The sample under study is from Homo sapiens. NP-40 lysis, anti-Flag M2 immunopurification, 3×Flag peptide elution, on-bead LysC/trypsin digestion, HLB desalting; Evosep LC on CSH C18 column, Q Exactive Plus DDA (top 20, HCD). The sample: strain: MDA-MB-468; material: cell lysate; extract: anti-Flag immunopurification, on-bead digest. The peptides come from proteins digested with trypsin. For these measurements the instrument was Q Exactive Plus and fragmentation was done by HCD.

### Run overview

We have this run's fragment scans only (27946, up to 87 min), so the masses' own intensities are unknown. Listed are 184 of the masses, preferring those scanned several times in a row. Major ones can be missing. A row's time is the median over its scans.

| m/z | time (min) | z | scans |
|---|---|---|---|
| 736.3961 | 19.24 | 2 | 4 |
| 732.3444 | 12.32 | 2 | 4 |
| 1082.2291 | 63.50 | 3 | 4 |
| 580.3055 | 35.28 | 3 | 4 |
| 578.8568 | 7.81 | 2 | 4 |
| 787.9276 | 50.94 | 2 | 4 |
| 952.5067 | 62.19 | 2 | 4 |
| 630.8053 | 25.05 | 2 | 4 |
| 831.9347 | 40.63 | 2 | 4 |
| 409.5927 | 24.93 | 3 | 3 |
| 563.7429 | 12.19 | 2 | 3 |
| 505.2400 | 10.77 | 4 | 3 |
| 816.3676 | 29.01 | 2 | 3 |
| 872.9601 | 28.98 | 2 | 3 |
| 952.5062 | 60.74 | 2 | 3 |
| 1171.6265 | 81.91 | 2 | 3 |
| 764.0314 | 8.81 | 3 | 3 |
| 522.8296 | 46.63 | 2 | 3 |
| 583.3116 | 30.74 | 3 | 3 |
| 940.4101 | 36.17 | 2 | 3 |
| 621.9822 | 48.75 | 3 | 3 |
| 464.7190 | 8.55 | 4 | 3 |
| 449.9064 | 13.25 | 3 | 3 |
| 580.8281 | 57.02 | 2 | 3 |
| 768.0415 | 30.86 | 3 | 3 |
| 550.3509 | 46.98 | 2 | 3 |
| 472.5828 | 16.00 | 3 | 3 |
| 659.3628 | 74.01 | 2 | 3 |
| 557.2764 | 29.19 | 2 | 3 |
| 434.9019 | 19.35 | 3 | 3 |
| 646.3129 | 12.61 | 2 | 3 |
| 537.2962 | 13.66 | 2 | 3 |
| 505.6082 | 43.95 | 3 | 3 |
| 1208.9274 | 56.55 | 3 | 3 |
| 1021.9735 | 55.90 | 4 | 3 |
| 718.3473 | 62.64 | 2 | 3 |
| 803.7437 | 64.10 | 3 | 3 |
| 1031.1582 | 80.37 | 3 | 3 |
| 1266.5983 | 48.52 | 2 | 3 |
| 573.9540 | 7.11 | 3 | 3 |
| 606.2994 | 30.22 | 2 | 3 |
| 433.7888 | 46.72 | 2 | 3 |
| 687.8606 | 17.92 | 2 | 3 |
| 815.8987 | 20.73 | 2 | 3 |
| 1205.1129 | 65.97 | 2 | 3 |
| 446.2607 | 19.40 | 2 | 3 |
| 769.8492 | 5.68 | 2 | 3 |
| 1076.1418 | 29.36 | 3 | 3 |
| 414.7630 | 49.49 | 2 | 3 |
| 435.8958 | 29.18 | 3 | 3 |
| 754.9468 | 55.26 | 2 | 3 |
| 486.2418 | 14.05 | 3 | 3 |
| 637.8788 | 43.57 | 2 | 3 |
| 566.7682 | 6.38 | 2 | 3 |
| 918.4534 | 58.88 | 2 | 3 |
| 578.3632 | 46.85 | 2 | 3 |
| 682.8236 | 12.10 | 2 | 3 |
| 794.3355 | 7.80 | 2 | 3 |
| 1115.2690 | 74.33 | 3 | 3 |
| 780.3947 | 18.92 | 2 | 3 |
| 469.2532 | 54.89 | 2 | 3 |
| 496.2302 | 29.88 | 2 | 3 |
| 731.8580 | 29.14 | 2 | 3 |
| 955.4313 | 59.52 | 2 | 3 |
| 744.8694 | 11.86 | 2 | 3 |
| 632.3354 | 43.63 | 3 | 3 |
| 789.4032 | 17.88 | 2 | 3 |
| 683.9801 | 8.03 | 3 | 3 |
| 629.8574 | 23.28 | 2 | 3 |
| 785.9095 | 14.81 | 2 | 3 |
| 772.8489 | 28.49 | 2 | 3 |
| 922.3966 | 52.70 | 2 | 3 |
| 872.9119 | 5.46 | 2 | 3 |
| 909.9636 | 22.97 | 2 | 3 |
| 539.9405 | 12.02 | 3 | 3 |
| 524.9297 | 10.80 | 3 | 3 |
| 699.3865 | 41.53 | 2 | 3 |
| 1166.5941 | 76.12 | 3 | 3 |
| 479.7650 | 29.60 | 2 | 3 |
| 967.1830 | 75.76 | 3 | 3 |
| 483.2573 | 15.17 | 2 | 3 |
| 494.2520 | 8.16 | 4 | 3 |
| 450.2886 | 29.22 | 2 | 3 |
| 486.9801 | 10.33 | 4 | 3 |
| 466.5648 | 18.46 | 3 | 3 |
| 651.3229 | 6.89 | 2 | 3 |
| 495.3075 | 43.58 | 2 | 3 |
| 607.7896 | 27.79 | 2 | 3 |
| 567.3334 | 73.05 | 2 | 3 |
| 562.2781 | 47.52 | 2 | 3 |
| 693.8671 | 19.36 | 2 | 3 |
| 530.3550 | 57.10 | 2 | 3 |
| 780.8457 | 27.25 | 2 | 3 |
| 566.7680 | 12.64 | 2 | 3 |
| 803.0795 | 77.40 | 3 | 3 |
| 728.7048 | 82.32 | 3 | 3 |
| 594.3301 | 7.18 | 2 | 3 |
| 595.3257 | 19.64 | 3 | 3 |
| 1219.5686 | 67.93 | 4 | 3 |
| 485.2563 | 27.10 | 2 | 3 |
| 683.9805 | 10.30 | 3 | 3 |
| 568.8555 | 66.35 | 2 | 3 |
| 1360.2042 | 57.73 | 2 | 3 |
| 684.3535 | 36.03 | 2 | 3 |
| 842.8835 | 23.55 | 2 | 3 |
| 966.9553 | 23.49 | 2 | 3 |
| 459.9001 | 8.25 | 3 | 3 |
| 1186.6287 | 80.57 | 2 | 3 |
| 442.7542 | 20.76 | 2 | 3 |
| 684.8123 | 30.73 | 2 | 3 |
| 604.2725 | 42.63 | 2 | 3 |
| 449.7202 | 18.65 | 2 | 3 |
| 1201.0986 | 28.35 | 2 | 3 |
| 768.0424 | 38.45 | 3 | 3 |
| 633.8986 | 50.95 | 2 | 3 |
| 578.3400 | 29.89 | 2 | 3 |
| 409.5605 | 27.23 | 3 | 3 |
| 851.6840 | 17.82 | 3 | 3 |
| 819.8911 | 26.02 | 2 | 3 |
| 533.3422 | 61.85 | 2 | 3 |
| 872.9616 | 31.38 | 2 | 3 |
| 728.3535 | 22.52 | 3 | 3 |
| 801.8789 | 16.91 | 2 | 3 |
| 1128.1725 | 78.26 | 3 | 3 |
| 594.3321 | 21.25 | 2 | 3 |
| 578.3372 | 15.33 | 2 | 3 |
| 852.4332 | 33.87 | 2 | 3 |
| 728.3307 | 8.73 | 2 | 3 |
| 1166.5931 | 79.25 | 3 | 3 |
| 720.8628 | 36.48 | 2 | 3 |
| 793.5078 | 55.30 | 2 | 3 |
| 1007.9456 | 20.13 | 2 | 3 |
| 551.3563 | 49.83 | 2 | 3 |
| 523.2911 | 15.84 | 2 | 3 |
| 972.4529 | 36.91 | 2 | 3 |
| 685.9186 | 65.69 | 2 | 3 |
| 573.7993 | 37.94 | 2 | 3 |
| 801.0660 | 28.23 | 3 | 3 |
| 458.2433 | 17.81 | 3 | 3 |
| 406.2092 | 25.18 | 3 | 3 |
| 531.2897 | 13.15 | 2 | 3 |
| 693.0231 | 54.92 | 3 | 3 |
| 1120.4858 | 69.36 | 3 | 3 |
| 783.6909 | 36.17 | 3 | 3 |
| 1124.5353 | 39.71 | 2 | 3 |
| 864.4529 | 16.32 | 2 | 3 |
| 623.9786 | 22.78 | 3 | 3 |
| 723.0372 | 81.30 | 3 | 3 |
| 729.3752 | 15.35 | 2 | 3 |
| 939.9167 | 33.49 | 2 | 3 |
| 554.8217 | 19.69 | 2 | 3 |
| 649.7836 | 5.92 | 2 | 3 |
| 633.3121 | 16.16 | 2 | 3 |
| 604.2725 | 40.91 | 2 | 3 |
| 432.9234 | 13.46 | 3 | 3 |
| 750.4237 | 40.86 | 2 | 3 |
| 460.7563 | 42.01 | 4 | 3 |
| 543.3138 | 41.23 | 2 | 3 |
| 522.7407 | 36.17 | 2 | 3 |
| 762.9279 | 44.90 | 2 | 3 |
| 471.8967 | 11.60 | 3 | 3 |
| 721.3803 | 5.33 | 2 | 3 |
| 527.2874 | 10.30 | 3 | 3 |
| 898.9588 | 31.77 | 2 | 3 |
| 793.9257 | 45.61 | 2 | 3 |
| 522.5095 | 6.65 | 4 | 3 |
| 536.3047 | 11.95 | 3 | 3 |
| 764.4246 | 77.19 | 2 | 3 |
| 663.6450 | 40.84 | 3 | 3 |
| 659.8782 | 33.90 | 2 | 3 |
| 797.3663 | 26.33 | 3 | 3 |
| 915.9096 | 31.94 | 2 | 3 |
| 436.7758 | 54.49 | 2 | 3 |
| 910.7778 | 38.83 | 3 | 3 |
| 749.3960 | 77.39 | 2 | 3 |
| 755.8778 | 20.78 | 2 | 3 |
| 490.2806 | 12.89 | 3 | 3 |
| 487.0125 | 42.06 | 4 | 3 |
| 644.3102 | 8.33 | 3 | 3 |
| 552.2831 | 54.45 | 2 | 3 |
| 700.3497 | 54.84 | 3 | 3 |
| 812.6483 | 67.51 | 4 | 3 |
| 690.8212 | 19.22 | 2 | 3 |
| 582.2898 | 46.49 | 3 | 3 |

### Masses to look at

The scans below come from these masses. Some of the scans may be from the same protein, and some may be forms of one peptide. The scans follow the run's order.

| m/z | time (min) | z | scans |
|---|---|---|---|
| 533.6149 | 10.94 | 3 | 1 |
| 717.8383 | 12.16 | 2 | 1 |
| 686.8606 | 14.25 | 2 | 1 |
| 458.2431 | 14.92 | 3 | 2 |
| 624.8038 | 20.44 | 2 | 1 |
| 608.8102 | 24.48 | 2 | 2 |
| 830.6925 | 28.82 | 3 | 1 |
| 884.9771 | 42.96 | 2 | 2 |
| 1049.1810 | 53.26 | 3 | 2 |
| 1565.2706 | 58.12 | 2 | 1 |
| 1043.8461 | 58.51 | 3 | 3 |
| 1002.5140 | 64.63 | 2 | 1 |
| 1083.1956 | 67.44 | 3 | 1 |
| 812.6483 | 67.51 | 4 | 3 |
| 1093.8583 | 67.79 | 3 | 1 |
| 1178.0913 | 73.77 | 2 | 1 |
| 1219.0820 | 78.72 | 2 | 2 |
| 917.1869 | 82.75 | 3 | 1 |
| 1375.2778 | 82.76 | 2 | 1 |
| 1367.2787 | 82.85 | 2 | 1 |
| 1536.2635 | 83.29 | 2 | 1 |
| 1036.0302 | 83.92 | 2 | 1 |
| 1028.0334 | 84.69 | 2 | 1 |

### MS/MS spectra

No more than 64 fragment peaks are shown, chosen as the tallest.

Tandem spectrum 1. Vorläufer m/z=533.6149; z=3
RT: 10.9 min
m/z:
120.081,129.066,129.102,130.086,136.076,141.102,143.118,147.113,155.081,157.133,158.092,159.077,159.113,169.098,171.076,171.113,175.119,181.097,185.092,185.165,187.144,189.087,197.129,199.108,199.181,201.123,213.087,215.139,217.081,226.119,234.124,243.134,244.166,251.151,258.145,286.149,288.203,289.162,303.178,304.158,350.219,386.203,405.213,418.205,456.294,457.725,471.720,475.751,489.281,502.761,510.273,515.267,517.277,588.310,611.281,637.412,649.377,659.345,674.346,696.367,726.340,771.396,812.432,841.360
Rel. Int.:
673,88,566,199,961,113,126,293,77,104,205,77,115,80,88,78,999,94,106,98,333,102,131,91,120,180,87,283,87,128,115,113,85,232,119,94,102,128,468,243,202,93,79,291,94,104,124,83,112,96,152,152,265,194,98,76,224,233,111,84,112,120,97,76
Matched peaks: 175.12: y(1) +R, 303.18: y(3) +GA, 418.21: y(4) +D, 517.28: y(5) +V, 588.31: y(6) +A, 659.35: y(7) +A, 350.22: b(3) +LVH, 812.43: b(7), 158.09: y(1)-NH3, 286.15: y(3)-NH3, 185.17: a(2), 136.08: Y immonium
Sequences that fit:
#1 LVHLGEYQAAVDGAR 98%
Source protein: Clathrin heavy chain 1 (CLTC, Q00610)

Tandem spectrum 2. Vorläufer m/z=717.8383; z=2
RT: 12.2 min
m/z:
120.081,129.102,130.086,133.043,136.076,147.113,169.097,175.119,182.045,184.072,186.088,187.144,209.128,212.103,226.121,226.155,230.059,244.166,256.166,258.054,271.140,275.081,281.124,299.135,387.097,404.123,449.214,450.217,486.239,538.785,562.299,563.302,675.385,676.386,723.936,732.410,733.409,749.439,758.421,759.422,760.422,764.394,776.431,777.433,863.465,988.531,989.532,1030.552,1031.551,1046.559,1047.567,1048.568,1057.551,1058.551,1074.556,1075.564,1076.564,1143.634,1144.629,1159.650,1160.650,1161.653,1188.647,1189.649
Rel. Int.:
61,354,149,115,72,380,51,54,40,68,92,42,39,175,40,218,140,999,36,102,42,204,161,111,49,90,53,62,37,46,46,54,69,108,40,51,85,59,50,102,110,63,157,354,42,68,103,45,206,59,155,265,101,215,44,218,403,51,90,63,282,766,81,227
Matched peaks: 147.11: y(1) +K, 764.39: y(6), 863.47: y(7) +V, 1031.55: y(9) +PA, 275.08: b(2) +C(+57.02)N, 404.12: b(3) +E, 129.10: y(1)-H2O, 130.09: y(1)-NH3, 258.05: b(2)-NH3, 387.10: b(3)-NH3, 133.04: a(1)
Sequences that fit:
#1 C(+57.02)NEPAVW(+31.99)SQLAK 35%
Source protein: Clathrin heavy chain 1 (CLTC, Q00610), if the peptide is right

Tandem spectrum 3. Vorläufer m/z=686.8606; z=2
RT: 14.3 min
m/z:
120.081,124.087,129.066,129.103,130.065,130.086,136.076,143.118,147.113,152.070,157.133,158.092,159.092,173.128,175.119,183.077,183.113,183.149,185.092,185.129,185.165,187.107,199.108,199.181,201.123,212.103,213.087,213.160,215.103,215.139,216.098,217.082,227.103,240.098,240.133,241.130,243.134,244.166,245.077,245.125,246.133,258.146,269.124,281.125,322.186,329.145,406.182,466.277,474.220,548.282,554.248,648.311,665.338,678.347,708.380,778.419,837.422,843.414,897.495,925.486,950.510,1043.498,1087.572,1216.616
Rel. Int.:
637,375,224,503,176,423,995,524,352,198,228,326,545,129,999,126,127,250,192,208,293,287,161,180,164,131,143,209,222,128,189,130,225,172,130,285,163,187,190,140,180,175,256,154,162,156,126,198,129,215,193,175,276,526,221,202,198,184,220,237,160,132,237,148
Matched peaks: 175.12: y(1) +R, 708.38: y(5), 837.42: y(6) +E, 950.51: y(7) +L, 1087.57: y(8) +H, 1216.62: y(9) +E, 665.34: b(5), 778.42: b(6) +L, 925.49: b(7) +F, 158.09: y(1)-NH3, 245.13: y(2)-NH3, 269.12: b(2)-NH3, 406.18: b(3)-NH3, 648.31: b(5)-NH3, 897.50: a(7), 678.35: prec-NH3 2+, 120.08: F immonium, 159.09: W immonium
Sequences that fit:
#1 REHLELFWSR 99%
Source protein: Clathrin heavy chain 1 (CLTC, Q00610)

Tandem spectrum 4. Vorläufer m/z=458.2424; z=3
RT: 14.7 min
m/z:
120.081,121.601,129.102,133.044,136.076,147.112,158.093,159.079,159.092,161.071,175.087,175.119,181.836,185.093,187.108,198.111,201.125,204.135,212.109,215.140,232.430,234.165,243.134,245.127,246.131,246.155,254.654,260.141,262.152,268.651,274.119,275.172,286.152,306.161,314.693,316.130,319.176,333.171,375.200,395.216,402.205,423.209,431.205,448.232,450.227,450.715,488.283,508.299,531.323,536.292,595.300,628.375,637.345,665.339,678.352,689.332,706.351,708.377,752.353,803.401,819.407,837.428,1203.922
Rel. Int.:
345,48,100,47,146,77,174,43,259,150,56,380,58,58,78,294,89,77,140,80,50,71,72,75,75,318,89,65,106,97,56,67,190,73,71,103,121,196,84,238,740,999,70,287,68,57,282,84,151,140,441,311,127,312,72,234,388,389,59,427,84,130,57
Same neutral mass as scan 3, at another charge and at about the same time. The peaks in common include scan 3's b(5), y(1), y(5) and y(6).
Matched peaks: 175.12: y(1) +R, 262.15: y(2) +S, 448.23: y(3) +W, 595.30: y(4) +F, 708.38: y(5) +L, 837.43: y(6) +E, 286.15: b(2) +RE, 423.21: b(3) +H, 212.11: b(3) 2+, 536.29: b(4) +L, 268.65: b(4) 2+, 665.34: b(5) +E, 333.17: b(5) 2+, 158.09: y(1)-NH3, 245.13: y(2)-NH3, 431.21: y(3)-NH3, 819.41: y(6)-H2O, 260.14: b(4)-NH3 2+, 395.22: a(3), 508.30: a(4), 637.35: a(5), 215.14: int(LE-CO), 243.13: int(LE), 274.12: int(WS), 120.08: F immonium, 159.09: W immonium
Sequences that fit:
#1 REHLELFWSR 99%
Source protein: Clathrin heavy chain 1 (CLTC, Q00610)

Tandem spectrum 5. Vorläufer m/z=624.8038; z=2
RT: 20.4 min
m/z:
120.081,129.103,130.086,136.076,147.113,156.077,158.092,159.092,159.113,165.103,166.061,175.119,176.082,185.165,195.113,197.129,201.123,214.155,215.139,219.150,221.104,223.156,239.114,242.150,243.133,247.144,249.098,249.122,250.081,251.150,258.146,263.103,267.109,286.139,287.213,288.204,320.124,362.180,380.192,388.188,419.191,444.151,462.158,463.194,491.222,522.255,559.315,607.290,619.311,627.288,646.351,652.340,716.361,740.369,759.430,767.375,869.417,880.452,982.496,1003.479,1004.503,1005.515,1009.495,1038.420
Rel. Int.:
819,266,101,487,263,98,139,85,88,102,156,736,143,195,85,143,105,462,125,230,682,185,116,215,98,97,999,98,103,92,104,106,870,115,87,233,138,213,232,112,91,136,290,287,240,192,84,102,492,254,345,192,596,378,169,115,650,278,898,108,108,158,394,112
Matched peaks: 175.12: y(1) +R, 627.29: y(4) +FW(+31.99)S, 740.37: y(5) +L, 869.42: y(6) +E, 982.50: y(7) +L, 267.11: b(2) +EH, 380.19: b(3) +L, 158.09: y(1)-NH3, 463.19: y(3)-NH3, 249.10: b(2)-H2O, 362.18: b(3)-H2O, 491.22: b(4)-H2O, 239.11: a(2), 215.14: int(LE-CO), 223.16: int(HL-CO), 243.13: int(LE), 251.15: int(HL), 120.08: F immonium, 159.09: W immonium
Sequences that fit:
#1 EHLELFW(+31.99)SR 85%
Source protein: Clathrin heavy chain 1 (CLTC, Q00610) (or a close relative)

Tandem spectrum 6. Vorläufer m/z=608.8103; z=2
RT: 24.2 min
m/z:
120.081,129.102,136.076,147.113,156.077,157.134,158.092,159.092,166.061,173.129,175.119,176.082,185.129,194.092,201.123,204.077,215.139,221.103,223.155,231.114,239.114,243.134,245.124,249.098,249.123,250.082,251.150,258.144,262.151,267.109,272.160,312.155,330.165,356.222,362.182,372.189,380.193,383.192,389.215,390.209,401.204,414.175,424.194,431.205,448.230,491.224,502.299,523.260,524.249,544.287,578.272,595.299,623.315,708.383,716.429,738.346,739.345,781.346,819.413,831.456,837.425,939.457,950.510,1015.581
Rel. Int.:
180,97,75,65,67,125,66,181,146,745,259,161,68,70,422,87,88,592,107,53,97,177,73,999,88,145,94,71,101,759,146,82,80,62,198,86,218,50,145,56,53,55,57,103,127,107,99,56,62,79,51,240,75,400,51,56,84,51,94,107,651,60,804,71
Relative to scan 5, the neutral mass is about 31.99 Da lighter. Shared peaks include that scan's b(2), b(3) and y(1). Shifted by that mass: that scan's y(4) to 595.30, y(5) to 708.38, y(6) to 837.43, y(7) to 950.51.
Matched peaks: 175.12: y(1) +R, 262.15: y(2) +S, 448.23: y(3) +W, 595.30: y(4) +F, 708.38: y(5) +L, 837.43: y(6) +E, 950.51: y(7) +L, 544.29: y(8) 2+ +H, 267.11: b(2) +EH, 380.19: b(3) +L, 158.09: y(1)-NH3, 245.12: y(2)-NH3, 431.21: y(3)-NH3, 578.27: y(4)-NH3, 819.41: y(6)-H2O, 249.10: b(2)-H2O, 362.18: b(3)-H2O, 491.22: b(4)-H2O, 239.11: a(2), 215.14: int(LE-CO), 223.16: int(HL-CO), 243.13: int(LE), 251.15: int(HL), 120.08: F immonium, 159.09: W immonium
Sequences that fit:
#1 EHLELFWSR 99%
Source protein: Clathrin heavy chain 1 (CLTC, Q00610) (or a close relative)

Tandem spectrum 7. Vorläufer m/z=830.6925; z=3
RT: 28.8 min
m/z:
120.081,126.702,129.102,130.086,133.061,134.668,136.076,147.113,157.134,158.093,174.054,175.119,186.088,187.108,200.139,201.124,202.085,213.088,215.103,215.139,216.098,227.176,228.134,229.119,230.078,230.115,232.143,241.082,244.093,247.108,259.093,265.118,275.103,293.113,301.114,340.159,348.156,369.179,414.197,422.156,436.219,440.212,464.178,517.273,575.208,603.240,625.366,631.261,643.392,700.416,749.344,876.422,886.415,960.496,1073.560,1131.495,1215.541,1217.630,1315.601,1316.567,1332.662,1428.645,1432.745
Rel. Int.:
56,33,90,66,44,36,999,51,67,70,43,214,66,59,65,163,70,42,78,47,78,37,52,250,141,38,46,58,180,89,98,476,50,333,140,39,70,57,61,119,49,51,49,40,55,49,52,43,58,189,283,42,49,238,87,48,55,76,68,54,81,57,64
Matched peaks: 147.11: y(1) +K, 436.22: y(3) +AW(+31.99), 749.34: y(6) +PTD, 886.42: y(7) +H, 1131.50: y(9) +MN, 293.11: b(2) +YE, 422.16: b(3) +E, 129.10: y(1)-H2O, 130.09: y(1)-NH3, 348.16: y(2)-NH3, 631.26: y(10)-NH3 2+, 275.10: b(2)-H2O, 265.12: a(2), 301.11: int(DNA), 414.20: int(DNAI), 464.18: int(YDNA), 603.24: int(PTDAW(+31.99)), 136.08: Y immonium
Sequences that fit:
#1 YEEYDNAIITM(+15.99)MNHPTDAW(+31.99)K 35%
Source protein: Clathrin heavy chain 1 (CLTC, Q00610), if the peptide is right

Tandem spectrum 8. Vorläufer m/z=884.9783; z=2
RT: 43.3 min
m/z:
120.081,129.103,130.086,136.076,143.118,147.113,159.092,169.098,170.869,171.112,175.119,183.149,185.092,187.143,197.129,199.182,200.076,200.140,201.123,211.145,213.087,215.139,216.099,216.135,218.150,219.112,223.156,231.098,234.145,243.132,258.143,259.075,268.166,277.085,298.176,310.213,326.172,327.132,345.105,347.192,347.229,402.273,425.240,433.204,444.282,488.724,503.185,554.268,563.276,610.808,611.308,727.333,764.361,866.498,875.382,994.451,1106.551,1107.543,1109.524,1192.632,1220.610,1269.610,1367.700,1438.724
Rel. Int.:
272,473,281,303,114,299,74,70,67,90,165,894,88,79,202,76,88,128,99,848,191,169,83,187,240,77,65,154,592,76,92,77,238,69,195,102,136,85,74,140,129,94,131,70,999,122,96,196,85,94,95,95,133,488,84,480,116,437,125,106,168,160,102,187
Matched peaks: 147.11: y(1) +K, 218.15: y(2) +A, 402.27: y(4) +AL, 764.36: b(6), 433.20: b(7) 2+ +T, 994.45: b(8) +E, 1107.54: b(9) +L, 554.27: b(9) 2+, 1220.61: b(10) +I, 610.81: b(10) 2+, 1367.70: b(11) +F, 1438.72: b(12) +A, 129.10: y(1)-H2O, 130.09: y(1)-NH3, 200.14: y(2)-H2O, 201.12: y(2)-NH3, 488.72: b(8)-H2O 2+, 120.08: F immonium, 136.08: Y immonium, 611.31: b(10) 2+ 13C
Sequences that fit:
#1 RESYVETELIFALAK 99%
Source protein: Clathrin heavy chain 1 (CLTC, Q00610)

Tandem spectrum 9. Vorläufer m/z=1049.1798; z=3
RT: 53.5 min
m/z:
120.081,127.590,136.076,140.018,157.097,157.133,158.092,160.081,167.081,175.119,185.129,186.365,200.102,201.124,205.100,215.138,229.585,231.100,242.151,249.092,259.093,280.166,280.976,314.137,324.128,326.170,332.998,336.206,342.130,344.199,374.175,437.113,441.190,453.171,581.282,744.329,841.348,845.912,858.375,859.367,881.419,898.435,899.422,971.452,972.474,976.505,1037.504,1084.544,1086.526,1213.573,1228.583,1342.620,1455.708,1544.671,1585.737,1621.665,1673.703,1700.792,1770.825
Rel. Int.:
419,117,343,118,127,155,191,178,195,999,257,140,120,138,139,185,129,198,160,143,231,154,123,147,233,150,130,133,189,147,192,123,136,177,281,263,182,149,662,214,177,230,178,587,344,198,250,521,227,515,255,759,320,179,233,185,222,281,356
Matched peaks: 175.12: y(1) +R, 744.33: y(5), 858.38: y(6) +N, 971.45: y(7) +I, 1084.54: y(8) +L, 1213.57: y(9) +E, 1342.62: y(10) +E, 1455.71: y(11) +L, 1770.83: y(14) +ADE, 185.13: b(2) +LA, 845.91: b(15) 2+, 158.09: y(1)-NH3, 841.35: y(6)-NH3, 976.51: b(9)-CH4SO, 157.13: a(2), 200.10: int(AQ), 231.10: int(EE-CO), 259.09: int(EE), 324.13: int(HAD), 453.17: int(HADE), 136.08: Y immonium
Sequences that fit:
#1 LAQM(+15.99)C(+57.02)GLHIVVHADELEELINYYQDR 90%
Source protein: Clathrin heavy chain 1 (CLTC, Q00610)

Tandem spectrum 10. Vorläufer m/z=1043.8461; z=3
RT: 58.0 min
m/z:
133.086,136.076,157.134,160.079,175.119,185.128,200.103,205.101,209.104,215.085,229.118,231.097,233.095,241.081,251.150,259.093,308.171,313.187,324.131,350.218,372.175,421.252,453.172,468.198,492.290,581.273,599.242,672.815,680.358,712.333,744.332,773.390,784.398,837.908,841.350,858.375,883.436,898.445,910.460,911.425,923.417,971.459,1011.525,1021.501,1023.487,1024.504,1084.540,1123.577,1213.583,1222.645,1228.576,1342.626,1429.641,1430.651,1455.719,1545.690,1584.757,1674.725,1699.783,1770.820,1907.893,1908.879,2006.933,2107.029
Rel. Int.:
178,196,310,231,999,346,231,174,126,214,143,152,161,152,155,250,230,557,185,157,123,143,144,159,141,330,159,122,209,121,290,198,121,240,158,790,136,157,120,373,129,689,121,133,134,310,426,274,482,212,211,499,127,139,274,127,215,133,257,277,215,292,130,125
Compared with scan 9, this peptide measures about 16.00 Da lighter. Recurring here: that scan's y(5), y(6), y(7), y(8), y(9), y(10), y(11) and y(14). Shifted by that mass, divided by the ion's charge: scan 9's b(15) 2+ to 837.91.
Matched peaks: 175.12: y(1) +R, 581.27: y(4) +YQD, 744.33: y(5) +Y, 858.38: y(6) +N, 971.46: y(7) +I, 1084.54: y(8) +L, 1213.58: y(9) +E, 1342.63: y(10) +E, 1455.72: y(11) +L, 1584.76: y(12) +E, 1699.78: y(13) +D, 1770.82: y(14) +A, 1907.89: y(15) +H, 2006.93: y(16) +V, 185.13: b(2) +LA, 313.19: b(3) +Q, 911.43: b(8), 1024.50: b(9) +I, 1123.58: b(10) +V, 1222.65: b(11) +V, 680.36: b(12) 2+ +H, 773.39: b(14) 2+ +AD, 837.91: b(15) 2+ +E, 1023.49: b(18) 2+ +LEE, 841.35: y(6)-NH3, 157.13: a(2), 200.10: int(AQ), 209.10: int(HA), 231.10: int(EE-CO), 241.08: int(EE-H2O), 251.15: int(LH), 259.09: int(EE), 308.17: int(GLH), 324.13: int(HAD), 350.22: int(HIV), 372.18: int(ELE), 453.17: int(HADE), 136.08: Y immonium
Sequences that fit:
#1 LAQMC(+57.02)GLHIVVHADELEELINYYQDR 99%
Source protein: Clathrin heavy chain 1 (CLTC, Q00610)

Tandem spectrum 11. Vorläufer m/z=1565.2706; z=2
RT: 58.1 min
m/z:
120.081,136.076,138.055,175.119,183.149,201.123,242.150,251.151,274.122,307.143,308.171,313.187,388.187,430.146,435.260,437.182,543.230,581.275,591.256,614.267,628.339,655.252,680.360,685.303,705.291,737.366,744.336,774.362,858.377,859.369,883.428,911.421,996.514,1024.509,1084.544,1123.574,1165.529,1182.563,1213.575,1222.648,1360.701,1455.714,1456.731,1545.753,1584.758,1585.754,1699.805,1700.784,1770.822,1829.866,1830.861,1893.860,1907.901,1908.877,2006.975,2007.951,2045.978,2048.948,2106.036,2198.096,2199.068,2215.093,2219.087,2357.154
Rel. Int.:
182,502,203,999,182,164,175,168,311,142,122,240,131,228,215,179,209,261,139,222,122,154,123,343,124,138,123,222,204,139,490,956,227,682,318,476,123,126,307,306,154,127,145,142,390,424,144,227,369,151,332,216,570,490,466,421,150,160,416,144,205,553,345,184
Same neutral mass as scan 10, at another charge and at about the same time. Shared peaks include scan 10's y(8), y(9), y(11), y(12), y(13), y(14), y(15) and y(16).
Matched peaks: 175.12: y(1) +R, 581.28: y(4) +YQD, 744.34: y(5) +Y, 858.38: y(6) +N, 1084.54: y(8) +LI, 1213.58: y(9) +E, 1455.71: y(11) +LE, 1584.76: y(12) +E, 1699.81: y(13) +D, 1770.82: y(14) +A, 1907.90: y(15) +H, 2006.98: y(16) +V, 2106.04: y(17) +V, 2219.09: y(18) +I, 313.19: b(3) +LAQ, 774.36: b(7), 911.42: b(8) +H, 1024.51: b(9) +I, 1123.57: b(10) +V, 1222.65: b(11) +V, 1545.75: b(14) +HAD, 2045.98: b(18), 883.43: a(8), 996.51: a(9), 251.15: int(LH), 308.17: int(GLH), 136.08: Y immonium, 1585.75: y(12) 13C
Sequences that fit:
#1 LAQMC(+57.02)GLHIVVHADELEELINYYQDR 99%
Source protein: Clathrin heavy chain 1 (CLTC, Q00610)

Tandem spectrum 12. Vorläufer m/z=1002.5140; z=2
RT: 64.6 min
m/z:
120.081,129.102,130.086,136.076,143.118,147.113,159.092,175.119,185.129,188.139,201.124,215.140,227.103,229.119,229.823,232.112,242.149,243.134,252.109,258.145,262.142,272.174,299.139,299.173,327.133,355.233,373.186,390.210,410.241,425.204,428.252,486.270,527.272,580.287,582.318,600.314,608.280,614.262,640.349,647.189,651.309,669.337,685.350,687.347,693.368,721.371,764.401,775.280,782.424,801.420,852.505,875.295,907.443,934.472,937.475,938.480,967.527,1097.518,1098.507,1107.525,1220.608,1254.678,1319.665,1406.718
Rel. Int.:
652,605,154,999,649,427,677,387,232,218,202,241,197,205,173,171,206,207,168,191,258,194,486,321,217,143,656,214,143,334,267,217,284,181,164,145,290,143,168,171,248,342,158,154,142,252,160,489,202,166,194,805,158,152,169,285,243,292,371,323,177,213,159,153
Matched peaks: 147.11: y(1) +K, 262.14: y(2) +D, 425.20: y(3) +Y, 608.28: b(6), 721.37: b(7) +L, 907.44: b(8) +W, 1107.53: b(10) +AE, 1220.61: b(11) +L, 1319.67: b(12) +V, 129.10: y(1)-H2O, 130.09: y(1)-NH3, 580.29: a(6), 693.37: a(7), 120.08: F immonium, 136.08: Y immonium, 159.09: W immonium
Sequences that fit:
#1 AAEQAHLWAELVFLYDK 99%
Source protein: Clathrin heavy chain 1 (CLTC, Q00610) (or a close relative)

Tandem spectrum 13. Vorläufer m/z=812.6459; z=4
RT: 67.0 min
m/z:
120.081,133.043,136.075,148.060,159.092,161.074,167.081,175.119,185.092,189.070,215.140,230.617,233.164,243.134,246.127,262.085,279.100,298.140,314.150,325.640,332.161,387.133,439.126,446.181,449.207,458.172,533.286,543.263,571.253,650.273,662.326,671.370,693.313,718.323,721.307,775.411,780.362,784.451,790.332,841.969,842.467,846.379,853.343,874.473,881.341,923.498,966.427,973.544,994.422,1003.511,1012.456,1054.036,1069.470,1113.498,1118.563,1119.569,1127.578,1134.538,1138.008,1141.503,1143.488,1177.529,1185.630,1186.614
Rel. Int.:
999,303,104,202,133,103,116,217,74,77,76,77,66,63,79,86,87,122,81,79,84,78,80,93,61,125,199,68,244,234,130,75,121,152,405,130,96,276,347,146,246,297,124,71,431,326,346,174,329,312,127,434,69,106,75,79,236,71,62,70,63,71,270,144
Matched peaks: 175.12: y(1) +R, 533.29: y(4) +TAW, 662.33: y(5) +E, 775.41: y(6) +L, 874.47: y(7) +V, 973.54: y(8) +V, 1185.63: y(10) +PD, 671.37: y(11) 2+ +R, 784.45: y(13) 2+ +LL, 841.97: y(14) 2+ +D, 923.50: y(15) 2+ +Y, 1003.51: y(16) 2+ +C(+57.02), 1054.04: y(17) 2+ +T, 1127.58: y(18) 2+ +F, 446.18: b(3) +REC(+57.02), 650.27: b(5) +FG, 325.64: b(5) 2+, 721.31: b(6) +A, 881.34: b(7) +C(+57.02), 994.42: b(8) +L, 1141.50: b(9) +F, 571.25: b(9) 2+, 1138.01: b(18) 2+, 1118.56: y(18)-H2O 2+, 693.31: a(6), 853.34: a(7), 966.43: a(8), 1113.50: a(9), 215.14: int(LE-CO), 243.13: int(LE), 262.09: int(TC(+57.02)), 279.10: int(YD), 439.13: int(C(+57.02)YD), 120.08: F immonium, 133.04: C(cam) immonium, 136.08: Y immonium, 159.09: W immonium, 842.47: y(14) 2+ 13C
Sequences that fit:
#1 REC(+57.02)FGAC(+57.02)LFTC(+57.02)YDLLRPDVVLETAWR 99%
Source protein: Clathrin heavy chain 1 (CLTC, Q00610)

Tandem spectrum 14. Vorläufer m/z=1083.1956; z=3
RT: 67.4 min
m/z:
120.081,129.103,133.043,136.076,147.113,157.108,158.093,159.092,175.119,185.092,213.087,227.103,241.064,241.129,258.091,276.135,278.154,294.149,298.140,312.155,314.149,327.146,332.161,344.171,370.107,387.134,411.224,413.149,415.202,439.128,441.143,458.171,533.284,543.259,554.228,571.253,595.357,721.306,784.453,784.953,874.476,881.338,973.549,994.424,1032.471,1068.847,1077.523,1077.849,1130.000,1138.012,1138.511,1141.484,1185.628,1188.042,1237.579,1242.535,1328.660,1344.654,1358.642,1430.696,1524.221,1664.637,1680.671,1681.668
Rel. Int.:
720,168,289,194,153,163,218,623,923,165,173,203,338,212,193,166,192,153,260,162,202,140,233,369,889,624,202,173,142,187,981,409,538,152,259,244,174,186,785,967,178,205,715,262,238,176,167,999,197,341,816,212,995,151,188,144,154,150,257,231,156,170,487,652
Same neutral mass as scan 13, in a different charge state and at about the same time. Shared peaks include scan 13's b(9) 2+, b(18) 2+, y(1), y(4), y(7), y(8), y(10) and y(13) 2+.
Matched peaks: 175.12: y(1) +R, 533.28: y(4) +TAW, 874.48: y(7) +VLE, 973.55: y(8) +V, 1185.63: y(10) +PD, 784.45: y(13) 2+ +LLR, 721.31: b(6), 881.34: b(7) +C(+57.02), 994.42: b(8) +L, 1141.48: b(9) +F, 571.25: b(9) 2+, 1242.54: b(10) +T, 1680.67: b(13) +C(+57.02)YD, 1138.01: b(18) 2+, 157.11: y(1)-H2O, 158.09: y(1)-NH3, 344.17: y(2)-NH3, 415.20: y(3)-NH3, 1077.52: prec-NH3 3+, 276.14: int(FGA), 312.16: int(PDV), 411.22: int(PDVV), 439.13: int(C(+57.02)YD), 120.08: F immonium, 133.04: C(cam) immonium, 136.08: Y immonium, 159.09: W immonium, 784.95: y(13) 2+ 13C, 1138.51: b(18) 2+ 13C, 1681.67: b(13) 13C
Sequences that fit:
#1 REC(+57.02)FGAC(+57.02)LFTC(+57.02)YDLLRPDVVLETAWR 90%
Source protein: Clathrin heavy chain 1 (CLTC, Q00610)

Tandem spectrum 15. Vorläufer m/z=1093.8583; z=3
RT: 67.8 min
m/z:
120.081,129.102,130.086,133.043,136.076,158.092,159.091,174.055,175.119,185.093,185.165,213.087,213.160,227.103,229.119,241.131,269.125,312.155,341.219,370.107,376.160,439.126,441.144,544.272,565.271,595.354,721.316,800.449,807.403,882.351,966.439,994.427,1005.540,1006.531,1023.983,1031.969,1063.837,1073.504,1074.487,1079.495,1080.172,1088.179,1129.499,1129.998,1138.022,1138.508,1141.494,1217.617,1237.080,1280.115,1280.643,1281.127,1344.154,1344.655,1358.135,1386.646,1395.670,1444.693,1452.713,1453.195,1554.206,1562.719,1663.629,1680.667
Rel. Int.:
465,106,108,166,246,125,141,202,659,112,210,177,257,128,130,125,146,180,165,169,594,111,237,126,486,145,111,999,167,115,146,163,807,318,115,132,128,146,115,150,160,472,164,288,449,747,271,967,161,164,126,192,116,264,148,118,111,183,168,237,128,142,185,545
Matched peaks: 175.12: y(1) +R, 565.27: y(4) +TAW(+31.99), 807.40: y(6) +LE, 1005.54: y(8) +VV, 1217.62: y(10) +PD, 800.45: y(13) 2+ +LLR, 1280.12: y(20) 2+, 1344.15: y(22) 2+ +GA, 721.32: b(6), 994.43: b(8) +C(+57.02)L, 1141.49: b(9) +F, 1680.67: b(13), 1031.97: b(16) 2+ +LLR, 1138.02: b(18) 2+ +PD, 1237.08: b(20) 2+ +VV, 1358.14: b(22) 2+ +LE, 158.09: y(1)-NH3, 376.16: y(2)-NH3, 269.13: b(2)-NH3, 1663.63: b(13)-NH3, 1129.50: b(18)-NH3 2+, 1088.18: prec-NH3 3+, 185.09: int(PD-CO), 185.17: int(VL-CO), 213.09: int(PD), 213.16: int(VL), 229.12: int(DL), 312.16: int(PDV), 439.13: int(C(+57.02)YD), 120.08: F immonium, 133.04: C(cam) immonium, 136.08: Y immonium, 159.09: W immonium, 1130.00: b(18)-NH3 2+ 13C, 1344.66: y(22) 2+ 13C
Sequences that fit:
#1 REC(+57.02)FGAC(+57.02)LFTC(+57.02)YDLLRPDVVLETAW(+31.99)R 40%
Source protein: Clathrin heavy chain 1 (CLTC, Q00610), if the peptide is right

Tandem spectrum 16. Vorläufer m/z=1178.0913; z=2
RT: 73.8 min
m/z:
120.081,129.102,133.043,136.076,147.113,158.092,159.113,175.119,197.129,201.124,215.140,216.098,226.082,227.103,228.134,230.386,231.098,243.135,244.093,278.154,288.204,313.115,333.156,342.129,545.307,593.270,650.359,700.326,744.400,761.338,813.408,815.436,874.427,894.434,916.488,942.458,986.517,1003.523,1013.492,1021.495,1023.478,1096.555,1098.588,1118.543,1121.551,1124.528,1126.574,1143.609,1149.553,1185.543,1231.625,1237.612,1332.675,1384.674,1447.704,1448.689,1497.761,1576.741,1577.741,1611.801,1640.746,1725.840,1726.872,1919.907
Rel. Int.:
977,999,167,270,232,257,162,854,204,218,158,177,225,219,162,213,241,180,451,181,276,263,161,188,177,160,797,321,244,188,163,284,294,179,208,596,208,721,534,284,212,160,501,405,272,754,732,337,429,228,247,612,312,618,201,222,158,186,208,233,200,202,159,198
Matched peaks: 175.12: y(1) +R, 288.20: y(2) +L, 650.36: y(5) +YQA, 894.43: y(7) +ED, 1023.48: y(8) +E, 1124.53: y(9) +T, 1237.61: y(10) +I, 1384.67: y(11) +F, 1497.76: y(12) +L, 1611.80: y(13) +N, 1725.84: y(14) +N, 1118.54: b(10), 1231.63: b(11) +I, 1332.68: b(12) +T, 158.09: y(1)-NH3, 159.11: a(2), 120.08: F immonium, 136.08: Y immonium
Sequences that fit:
#1 SVNESLNNLFITEEDYQALR 90%
Source protein: Clathrin heavy chain 1 (CLTC, Q00610)

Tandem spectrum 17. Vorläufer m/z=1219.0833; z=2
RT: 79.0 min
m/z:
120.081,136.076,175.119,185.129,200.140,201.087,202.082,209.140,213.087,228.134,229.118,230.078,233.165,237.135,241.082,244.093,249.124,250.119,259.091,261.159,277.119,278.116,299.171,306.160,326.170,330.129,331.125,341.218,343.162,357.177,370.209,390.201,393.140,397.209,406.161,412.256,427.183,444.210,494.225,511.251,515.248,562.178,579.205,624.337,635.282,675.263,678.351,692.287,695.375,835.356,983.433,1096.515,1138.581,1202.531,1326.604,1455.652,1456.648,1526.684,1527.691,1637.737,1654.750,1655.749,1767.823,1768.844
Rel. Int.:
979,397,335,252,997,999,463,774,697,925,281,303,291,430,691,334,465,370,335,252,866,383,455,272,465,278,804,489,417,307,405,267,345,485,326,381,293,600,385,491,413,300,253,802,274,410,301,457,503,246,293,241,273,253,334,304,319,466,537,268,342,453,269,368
Matched peaks: 229.12: b(2) +LD, 343.16: b(3) +N, 692.29: b(6) +YDA, 1202.53: b(11), 201.09: y(2)-H2O, 330.13: y(3)-H2O, 675.26: b(6)-NH3, 120.08: F immonium, 136.08: Y immonium
Sequences that fit:
#1 LDNYDAPDIANIAISNELFEEA 60%
Source protein: Clathrin heavy chain 1 (CLTC, Q00610), if the peptide is right

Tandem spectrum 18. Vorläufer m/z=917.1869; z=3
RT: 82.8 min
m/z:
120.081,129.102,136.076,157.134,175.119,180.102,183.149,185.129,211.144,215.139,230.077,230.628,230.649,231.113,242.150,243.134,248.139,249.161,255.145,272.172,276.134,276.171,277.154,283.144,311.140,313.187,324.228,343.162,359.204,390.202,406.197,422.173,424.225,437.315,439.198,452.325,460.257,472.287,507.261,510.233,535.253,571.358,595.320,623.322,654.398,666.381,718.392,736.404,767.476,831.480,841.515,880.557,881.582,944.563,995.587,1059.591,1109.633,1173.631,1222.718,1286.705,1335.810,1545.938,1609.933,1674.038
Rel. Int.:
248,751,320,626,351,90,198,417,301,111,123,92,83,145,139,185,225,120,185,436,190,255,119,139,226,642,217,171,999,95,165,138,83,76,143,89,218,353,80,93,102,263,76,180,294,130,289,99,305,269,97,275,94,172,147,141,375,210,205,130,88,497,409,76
Matched peaks: 175.12: y(1) +R, 272.17: y(2) +P, 359.20: y(3) +S, 472.29: y(4) +L, 571.36: y(5) +V, 718.39: y(6) +M(+15.99), 831.48: y(7) +L, 944.56: y(8) +L, 1059.59: y(9) +D, 1173.63: y(10) +N, 1286.71: y(11) +L, 1609.93: y(14) +PLL, 185.13: b(2) +AI, 313.19: b(3) +Q, 460.26: b(4) +F, 623.32: b(5) +Y, 736.40: b(6) +L, 255.15: y(2)-NH3, 654.40: y(6)-CH4SO, 767.48: y(7)-CH4SO, 880.56: y(8)-CH4SO, 995.59: y(9)-CH4SO, 1109.63: y(10)-CH4SO, 1222.72: y(11)-CH4SO, 1545.94: y(14)-CH4SO, 1674.04: y(15)-CH4SO, 157.13: a(2), 595.32: a(5), 183.15: int(PL-CO), 211.14: int(PL), 215.14: int(LE-CO), 230.08: int(ND), 242.15: int(IQ), 243.13: int(LE), 248.14: int(QF-CO), 249.16: int(YL-CO), 276.13: int(QF), 276.17: int(FK), 277.15: int(YL), 283.14: int(FY-CO), 311.14: int(FY), 324.23: int(PLL), 343.16: int(LND), 390.20: int(LEF), 406.20: int(YLE), 424.23: int(FYL), 437.32: int(PLLL), 439.20: int(QFY), 452.33: int(KPLL), 666.38: int(PLLLND), 120.08: F immonium, 136.08: Y immonium
Sequences that fit:
#1 AIQFYLEFKPLLLNDLLM(+15.99)VLSPR 99%
Source protein: Clathrin heavy chain 1 (CLTC, Q00610)

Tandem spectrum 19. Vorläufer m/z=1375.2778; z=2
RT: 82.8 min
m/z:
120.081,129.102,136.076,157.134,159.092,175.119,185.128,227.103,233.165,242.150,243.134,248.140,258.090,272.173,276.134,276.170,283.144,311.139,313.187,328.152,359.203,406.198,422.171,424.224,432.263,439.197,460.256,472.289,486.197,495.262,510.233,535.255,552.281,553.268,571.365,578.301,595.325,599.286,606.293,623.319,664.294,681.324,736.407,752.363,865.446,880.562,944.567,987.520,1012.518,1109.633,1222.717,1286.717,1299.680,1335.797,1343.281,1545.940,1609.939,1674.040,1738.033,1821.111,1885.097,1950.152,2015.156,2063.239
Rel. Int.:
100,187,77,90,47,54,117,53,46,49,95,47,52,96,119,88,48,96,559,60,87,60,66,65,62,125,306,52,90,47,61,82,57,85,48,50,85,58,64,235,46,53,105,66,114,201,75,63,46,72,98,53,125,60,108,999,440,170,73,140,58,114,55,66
The same neutral mass as scan 18, at another charge and at about the same time. Recurring here: that scan's b(6), y(1), y(2), y(3), y(4), y(8), y(11) and y(14).
Matched peaks: 175.12: y(1) +R, 272.17: y(2) +P, 359.20: y(3) +S, 472.29: y(4) +L, 944.57: y(8), 1286.72: y(11) +LND, 1609.94: y(14) +PLL, 1738.03: y(15) +K, 1885.10: y(16) +F, 185.13: b(2) +AI, 313.19: b(3) +Q, 460.26: b(4) +F, 623.32: b(5) +Y, 736.41: b(6) +L, 865.45: b(7) +E, 1012.52: b(8) +F, 880.56: y(8)-CH4SO, 1109.63: y(10)-CH4SO, 1222.72: y(11)-CH4SO, 1335.80: y(12)-CH4SO, 1545.94: y(14)-CH4SO, 1674.04: y(15)-CH4SO, 1821.11: y(16)-CH4SO, 1950.15: y(17)-CH4SO, 2063.24: y(18)-CH4SO, 606.29: b(5)-NH3, 157.13: a(2), 432.26: a(4), 595.33: a(5), 1343.28: prec-CH4SO 2+, 242.15: int(IQ), 243.13: int(LE), 248.14: int(QF-CO), 276.13: int(QF), 276.17: int(FK), 283.14: int(FY-CO), 311.14: int(FY), 406.20: int(YLE), 424.22: int(FYL), 439.20: int(QFY), 552.28: int(IQFY), 553.27: int(FYLE), 120.08: F immonium, 136.08: Y immonium
Sequences that fit:
#1 AIQFYLEFKPLLLNDLLM(+15.99)VLSPR 99%
Source protein: Clathrin heavy chain 1 (CLTC, Q00610)

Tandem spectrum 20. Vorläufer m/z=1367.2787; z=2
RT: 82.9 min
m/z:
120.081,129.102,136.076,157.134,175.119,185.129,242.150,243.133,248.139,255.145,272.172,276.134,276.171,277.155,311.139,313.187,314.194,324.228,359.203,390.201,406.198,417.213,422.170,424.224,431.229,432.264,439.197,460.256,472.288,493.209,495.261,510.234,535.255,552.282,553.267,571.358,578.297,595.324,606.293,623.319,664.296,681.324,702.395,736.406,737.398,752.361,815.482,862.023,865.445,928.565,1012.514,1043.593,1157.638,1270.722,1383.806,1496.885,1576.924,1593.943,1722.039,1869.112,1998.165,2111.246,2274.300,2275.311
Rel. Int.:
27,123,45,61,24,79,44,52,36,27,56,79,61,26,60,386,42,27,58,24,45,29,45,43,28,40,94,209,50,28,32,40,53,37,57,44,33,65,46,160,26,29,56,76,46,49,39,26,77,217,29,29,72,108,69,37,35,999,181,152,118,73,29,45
Compared with scan 18, the neutral mass is about 16.00 Da lighter. The peaks in common include that scan's b(4), b(5), b(6), y(1), y(2), y(3), y(4) and y(5). Moved by the same mass: scan 18's y(6) to 702.40, y(7) to 815.48, y(8) to 928.57, y(9) to 1043.59, y(10) to 1157.64.
Matched peaks: 175.12: y(1) +R, 272.17: y(2) +P, 359.20: y(3) +S, 472.29: y(4) +L, 571.36: y(5) +V, 702.40: y(6) +M, 815.48: y(7) +L, 928.57: y(8) +L, 1043.59: y(9) +D, 1157.64: y(10) +N, 1270.72: y(11) +L, 1383.81: y(12) +L, 1496.89: y(13) +L, 1593.94: y(14) +P, 1722.04: y(15) +K, 1869.11: y(16) +F, 1998.17: y(17) +E, 2111.25: y(18) +L, 2274.30: y(19) +Y, 185.13: b(2) +AI, 313.19: b(3) +Q, 460.26: b(4) +F, 623.32: b(5) +Y, 736.41: b(6) +L, 865.45: b(7) +E, 1012.51: b(8) +F, 1576.92: b(13), 255.15: y(2)-NH3, 606.29: b(5)-NH3, 157.13: a(2), 432.26: a(4), 595.32: a(5), 242.15: int(IQ), 243.13: int(LE), 248.14: int(QF-CO), 276.13: int(QF), 276.17: int(FK), 277.16: int(YL), 311.14: int(FY), 324.23: int(PLL), 390.20: int(LEF), 406.20: int(YLE), 424.22: int(FYL), 439.20: int(QFY), 552.28: int(IQFY), 553.27: int(FYLE), 120.08: F immonium, 136.08: Y immonium, 2275.31: y(19) 13C
Sequences that fit:
#1 AIQFYLEFKPLLLNDLLMVLSPR 99%
Source protein: Clathrin heavy chain 1 (CLTC, Q00610)

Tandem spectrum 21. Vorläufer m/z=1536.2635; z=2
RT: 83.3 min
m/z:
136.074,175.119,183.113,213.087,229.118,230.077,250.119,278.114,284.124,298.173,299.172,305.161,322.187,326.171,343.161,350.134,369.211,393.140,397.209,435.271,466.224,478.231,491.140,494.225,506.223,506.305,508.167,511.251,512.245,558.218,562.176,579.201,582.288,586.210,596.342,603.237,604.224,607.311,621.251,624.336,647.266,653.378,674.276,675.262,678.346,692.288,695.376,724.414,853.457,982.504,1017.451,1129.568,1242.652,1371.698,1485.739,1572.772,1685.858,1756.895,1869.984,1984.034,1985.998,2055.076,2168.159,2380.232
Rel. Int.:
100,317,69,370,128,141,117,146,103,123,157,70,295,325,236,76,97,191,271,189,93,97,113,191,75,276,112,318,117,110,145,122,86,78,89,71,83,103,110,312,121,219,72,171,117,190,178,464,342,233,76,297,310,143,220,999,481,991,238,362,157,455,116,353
Matched peaks: 175.12: y(1) +R, 322.19: y(2) +F, 435.27: y(3) +I, 506.31: y(4) +A, 653.38: y(5) +F, 724.41: y(6) +A, 853.46: y(7) +E, 982.50: y(8) +E, 1129.57: y(9) +F, 1242.65: y(10) +L, 1371.70: y(11) +E, 1485.74: y(12) +N, 1572.77: y(13) +S, 1685.86: y(14) +I, 1756.90: y(15) +A, 1869.98: y(16) +I, 1984.03: y(17) +N, 2380.23: y(21), 229.12: b(2) +LD, 343.16: b(3) +N, 506.22: b(4) +Y, 621.25: b(5) +D, 692.29: b(6) +A, 1017.45: b(9) +PDI, 305.16: y(2)-NH3, 603.24: b(5)-H2O, 604.22: b(5)-NH3, 674.28: b(6)-H2O, 675.26: b(6)-NH3, 478.23: a(4), 213.09: int(PD), 230.08: int(DN), 250.12: int(NY-CO), 278.11: int(NY), 284.12: int(DAP), 299.17: int(IAN), 326.17: int(PDI), 350.13: int(YDA), 393.14: int(DNY), 397.21: int(APDI), 508.17: int(DNYD), 511.25: int(PDIAN), 624.34: int(PDIANI), 136.07: Y immonium
Sequences that fit:
#1 LDNYDAPDIANIAISNELFEEAFAIFR 99%
Source protein: Clathrin heavy chain 1 (CLTC, Q00610)

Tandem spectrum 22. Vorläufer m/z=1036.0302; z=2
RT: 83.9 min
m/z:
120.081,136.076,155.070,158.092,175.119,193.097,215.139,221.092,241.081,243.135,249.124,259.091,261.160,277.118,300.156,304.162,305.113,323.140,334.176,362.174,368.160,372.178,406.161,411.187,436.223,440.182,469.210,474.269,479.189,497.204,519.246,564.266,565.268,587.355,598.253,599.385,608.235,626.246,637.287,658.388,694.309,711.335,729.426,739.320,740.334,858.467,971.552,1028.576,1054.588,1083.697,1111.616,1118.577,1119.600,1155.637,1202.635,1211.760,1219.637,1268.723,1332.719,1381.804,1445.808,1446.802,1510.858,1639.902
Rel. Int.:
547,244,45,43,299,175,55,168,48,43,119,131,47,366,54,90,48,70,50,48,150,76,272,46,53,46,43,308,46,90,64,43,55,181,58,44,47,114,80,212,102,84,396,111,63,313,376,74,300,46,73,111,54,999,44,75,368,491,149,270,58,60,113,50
Matched peaks: 175.12: y(1) +R, 304.16: y(2) +E, 474.27: y(4) +GL, 587.36: y(5) +L, 658.39: y(6) +A, 729.43: y(7) +A, 858.47: y(8) +E, 971.55: y(9) +L, 1219.64: y(11) +TM(+15.99), 1332.72: y(12) +I, 1445.81: y(13) +L, 221.09: b(2) +GY, 368.16: b(3) +F, 497.20: b(4) +E, 626.25: b(5) +E, 158.09: y(1)-NH3, 1054.59: y(10)-CH4SO, 1155.64: y(11)-CH4SO, 1268.72: y(12)-CH4SO, 1381.80: y(13)-CH4SO, 1510.86: y(14)-CH4SO, 479.19: b(4)-H2O, 608.24: b(5)-H2O, 193.10: a(2), 469.21: a(4), 598.25: a(5), 215.14: int(IT), 241.08: int(EE-H2O), 243.14: int(EL), 249.12: int(FE-CO), 259.09: int(EE), 277.12: int(FE), 300.16: int(GLE), 362.17: int(ITM(+15.99)), 372.18: int(EEL), 406.16: int(FEE), 440.18: int(YFE), 519.25: int(FEEL), 120.08: F immonium, 136.08: Y immonium, 1446.80: y(13) 13C
Sequences that fit:
#1 GYFEELITM(+15.99)LEAALGLER 99%
Source protein: Clathrin heavy chain 1 (CLTC, Q00610)

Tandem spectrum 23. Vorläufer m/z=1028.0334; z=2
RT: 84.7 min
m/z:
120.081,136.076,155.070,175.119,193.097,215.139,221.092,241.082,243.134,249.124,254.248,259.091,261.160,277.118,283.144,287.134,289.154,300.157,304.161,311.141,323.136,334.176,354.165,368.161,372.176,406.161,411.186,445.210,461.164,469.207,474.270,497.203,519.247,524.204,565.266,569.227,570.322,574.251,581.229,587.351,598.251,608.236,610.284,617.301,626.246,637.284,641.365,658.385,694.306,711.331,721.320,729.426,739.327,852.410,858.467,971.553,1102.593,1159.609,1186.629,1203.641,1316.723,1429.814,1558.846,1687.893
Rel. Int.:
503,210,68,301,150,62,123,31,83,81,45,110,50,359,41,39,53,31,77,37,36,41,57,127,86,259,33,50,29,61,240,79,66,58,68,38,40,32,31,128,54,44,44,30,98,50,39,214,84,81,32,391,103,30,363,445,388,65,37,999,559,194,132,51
Compared with scan 22, this peptide measures about 15.99 Da lighter. Recurring here: scan 22's y(1), y(2), y(4), y(5), y(6), y(7), y(8) and y(9). Shifted by that mass: that scan's y(11) to 1203.64, y(12) to 1316.72, y(13) to 1429.81.
Matched peaks: 175.12: y(1) +R, 304.16: y(2) +E, 474.27: y(4) +GL, 587.35: y(5) +L, 658.39: y(6) +A, 729.43: y(7) +A, 858.47: y(8) +E, 971.55: y(9) +L, 1102.59: y(10) +M, 1203.64: y(11) +T, 1316.72: y(12) +I, 1429.81: y(13) +L, 1558.85: y(14) +E, 1687.89: y(15) +E, 221.09: b(2) +GY, 368.16: b(3) +F, 497.20: b(4) +E, 626.25: b(5) +E, 739.33: b(6) +L, 852.41: b(7) +I, 287.13: y(2)-NH3, 570.32: y(5)-NH3, 641.37: y(6)-NH3, 608.24: b(5)-H2O, 721.32: b(6)-H2O, 193.10: a(2), 469.21: a(4), 598.25: a(5), 711.33: a(6), 215.14: int(IT), 241.08: int(EE-H2O), 243.13: int(EL), 249.12: int(FE-CO), 259.09: int(EE), 277.12: int(FE), 283.14: int(YF-CO), 300.16: int(GLE), 311.14: int(YF), 354.17: int(EEL-H2O), 372.18: int(EEL), 406.16: int(FEE), 445.21: int(MLEA), 519.25: int(FEEL), 569.23: int(YFEE), 120.08: F immonium, 136.08: Y immonium
Sequences that fit:
#1 GYFEELITMLEAALGLER 99%
Source protein: Clathrin heavy chain 1 (CLTC, Q00610)

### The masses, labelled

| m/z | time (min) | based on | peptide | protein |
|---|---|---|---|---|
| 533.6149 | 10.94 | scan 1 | LVHLGEYQAAVDGAR | CLTC |
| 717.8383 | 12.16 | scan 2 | C(+57.02)NEPAVW(+31.99)SQLAK (only a guess) | CLTC, if the peptide is right |
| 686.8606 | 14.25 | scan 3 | REHLELFWSR | CLTC |
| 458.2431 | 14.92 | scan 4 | REHLELFWSR | CLTC |
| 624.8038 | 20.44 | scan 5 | EHLELFW(+31.99)SR | CLTC (or a close relative) |
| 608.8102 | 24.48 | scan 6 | EHLELFWSR | CLTC (or a close relative) |
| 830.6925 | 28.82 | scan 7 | YEEYDNAIITM(+15.99)MNHPTDAW(+31.99)K (only a guess) | CLTC, if the peptide is right |
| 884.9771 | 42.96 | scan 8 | RESYVETELIFALAK | CLTC |
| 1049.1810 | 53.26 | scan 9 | LAQM(+15.99)C(+57.02)GLHIVVHADELEELINYYQDR | CLTC |
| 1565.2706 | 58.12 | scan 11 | LAQMC(+57.02)GLHIVVHADELEELINYYQDR | CLTC |
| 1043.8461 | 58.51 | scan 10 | LAQMC(+57.02)GLHIVVHADELEELINYYQDR | CLTC |
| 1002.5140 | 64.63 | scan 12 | AAEQAHLWAELVFLYDK | CLTC (or a close relative) |
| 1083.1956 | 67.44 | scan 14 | REC(+57.02)FGAC(+57.02)LFTC(+57.02)YDLLRPDVVLETAWR | CLTC |
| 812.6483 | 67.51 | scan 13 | REC(+57.02)FGAC(+57.02)LFTC(+57.02)YDLLRPDVVLETAWR | CLTC |
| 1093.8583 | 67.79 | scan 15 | REC(+57.02)FGAC(+57.02)LFTC(+57.02)YDLLRPDVVLETAW(+31.99)R (only a guess) | CLTC, if the peptide is right |
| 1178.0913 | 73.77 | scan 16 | SVNESLNNLFITEEDYQALR | CLTC |
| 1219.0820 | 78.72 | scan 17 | LDNYDAPDIANIAISNELFEEA (uncertain) | CLTC, if the peptide is right |
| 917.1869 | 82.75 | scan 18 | AIQFYLEFKPLLLNDLLM(+15.99)VLSPR | CLTC |
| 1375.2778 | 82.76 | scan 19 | AIQFYLEFKPLLLNDLLM(+15.99)VLSPR | CLTC |
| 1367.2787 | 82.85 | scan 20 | AIQFYLEFKPLLLNDLLMVLSPR | CLTC |
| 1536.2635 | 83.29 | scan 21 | LDNYDAPDIANIAISNELFEEAFAIFR | CLTC |
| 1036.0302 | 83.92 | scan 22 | GYFEELITM(+15.99)LEAALGLER | CLTC |
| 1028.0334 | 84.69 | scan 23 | GYFEELITMLEAALGLER | CLTC |

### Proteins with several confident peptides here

- Scans 1, 3, 4, 5, 6, 8, 9, 10, 11, 12, 13, 14, 16, 18, 19, 20, 21, 22 and 23: 11 peptides of Clathrin heavy chain 1 (CLTC, Q00610). These scans cover residues 1047-1073, 1165-1179, 1231-1245, 1268-1311, 1333-1342, 1351-1367, 1407-1429, 1462-1481 and 1563-1588 of its 1675 residues. 2 of the peptides could also come from a close relative. Scans 2, 7, 15 and 17 may belong here too.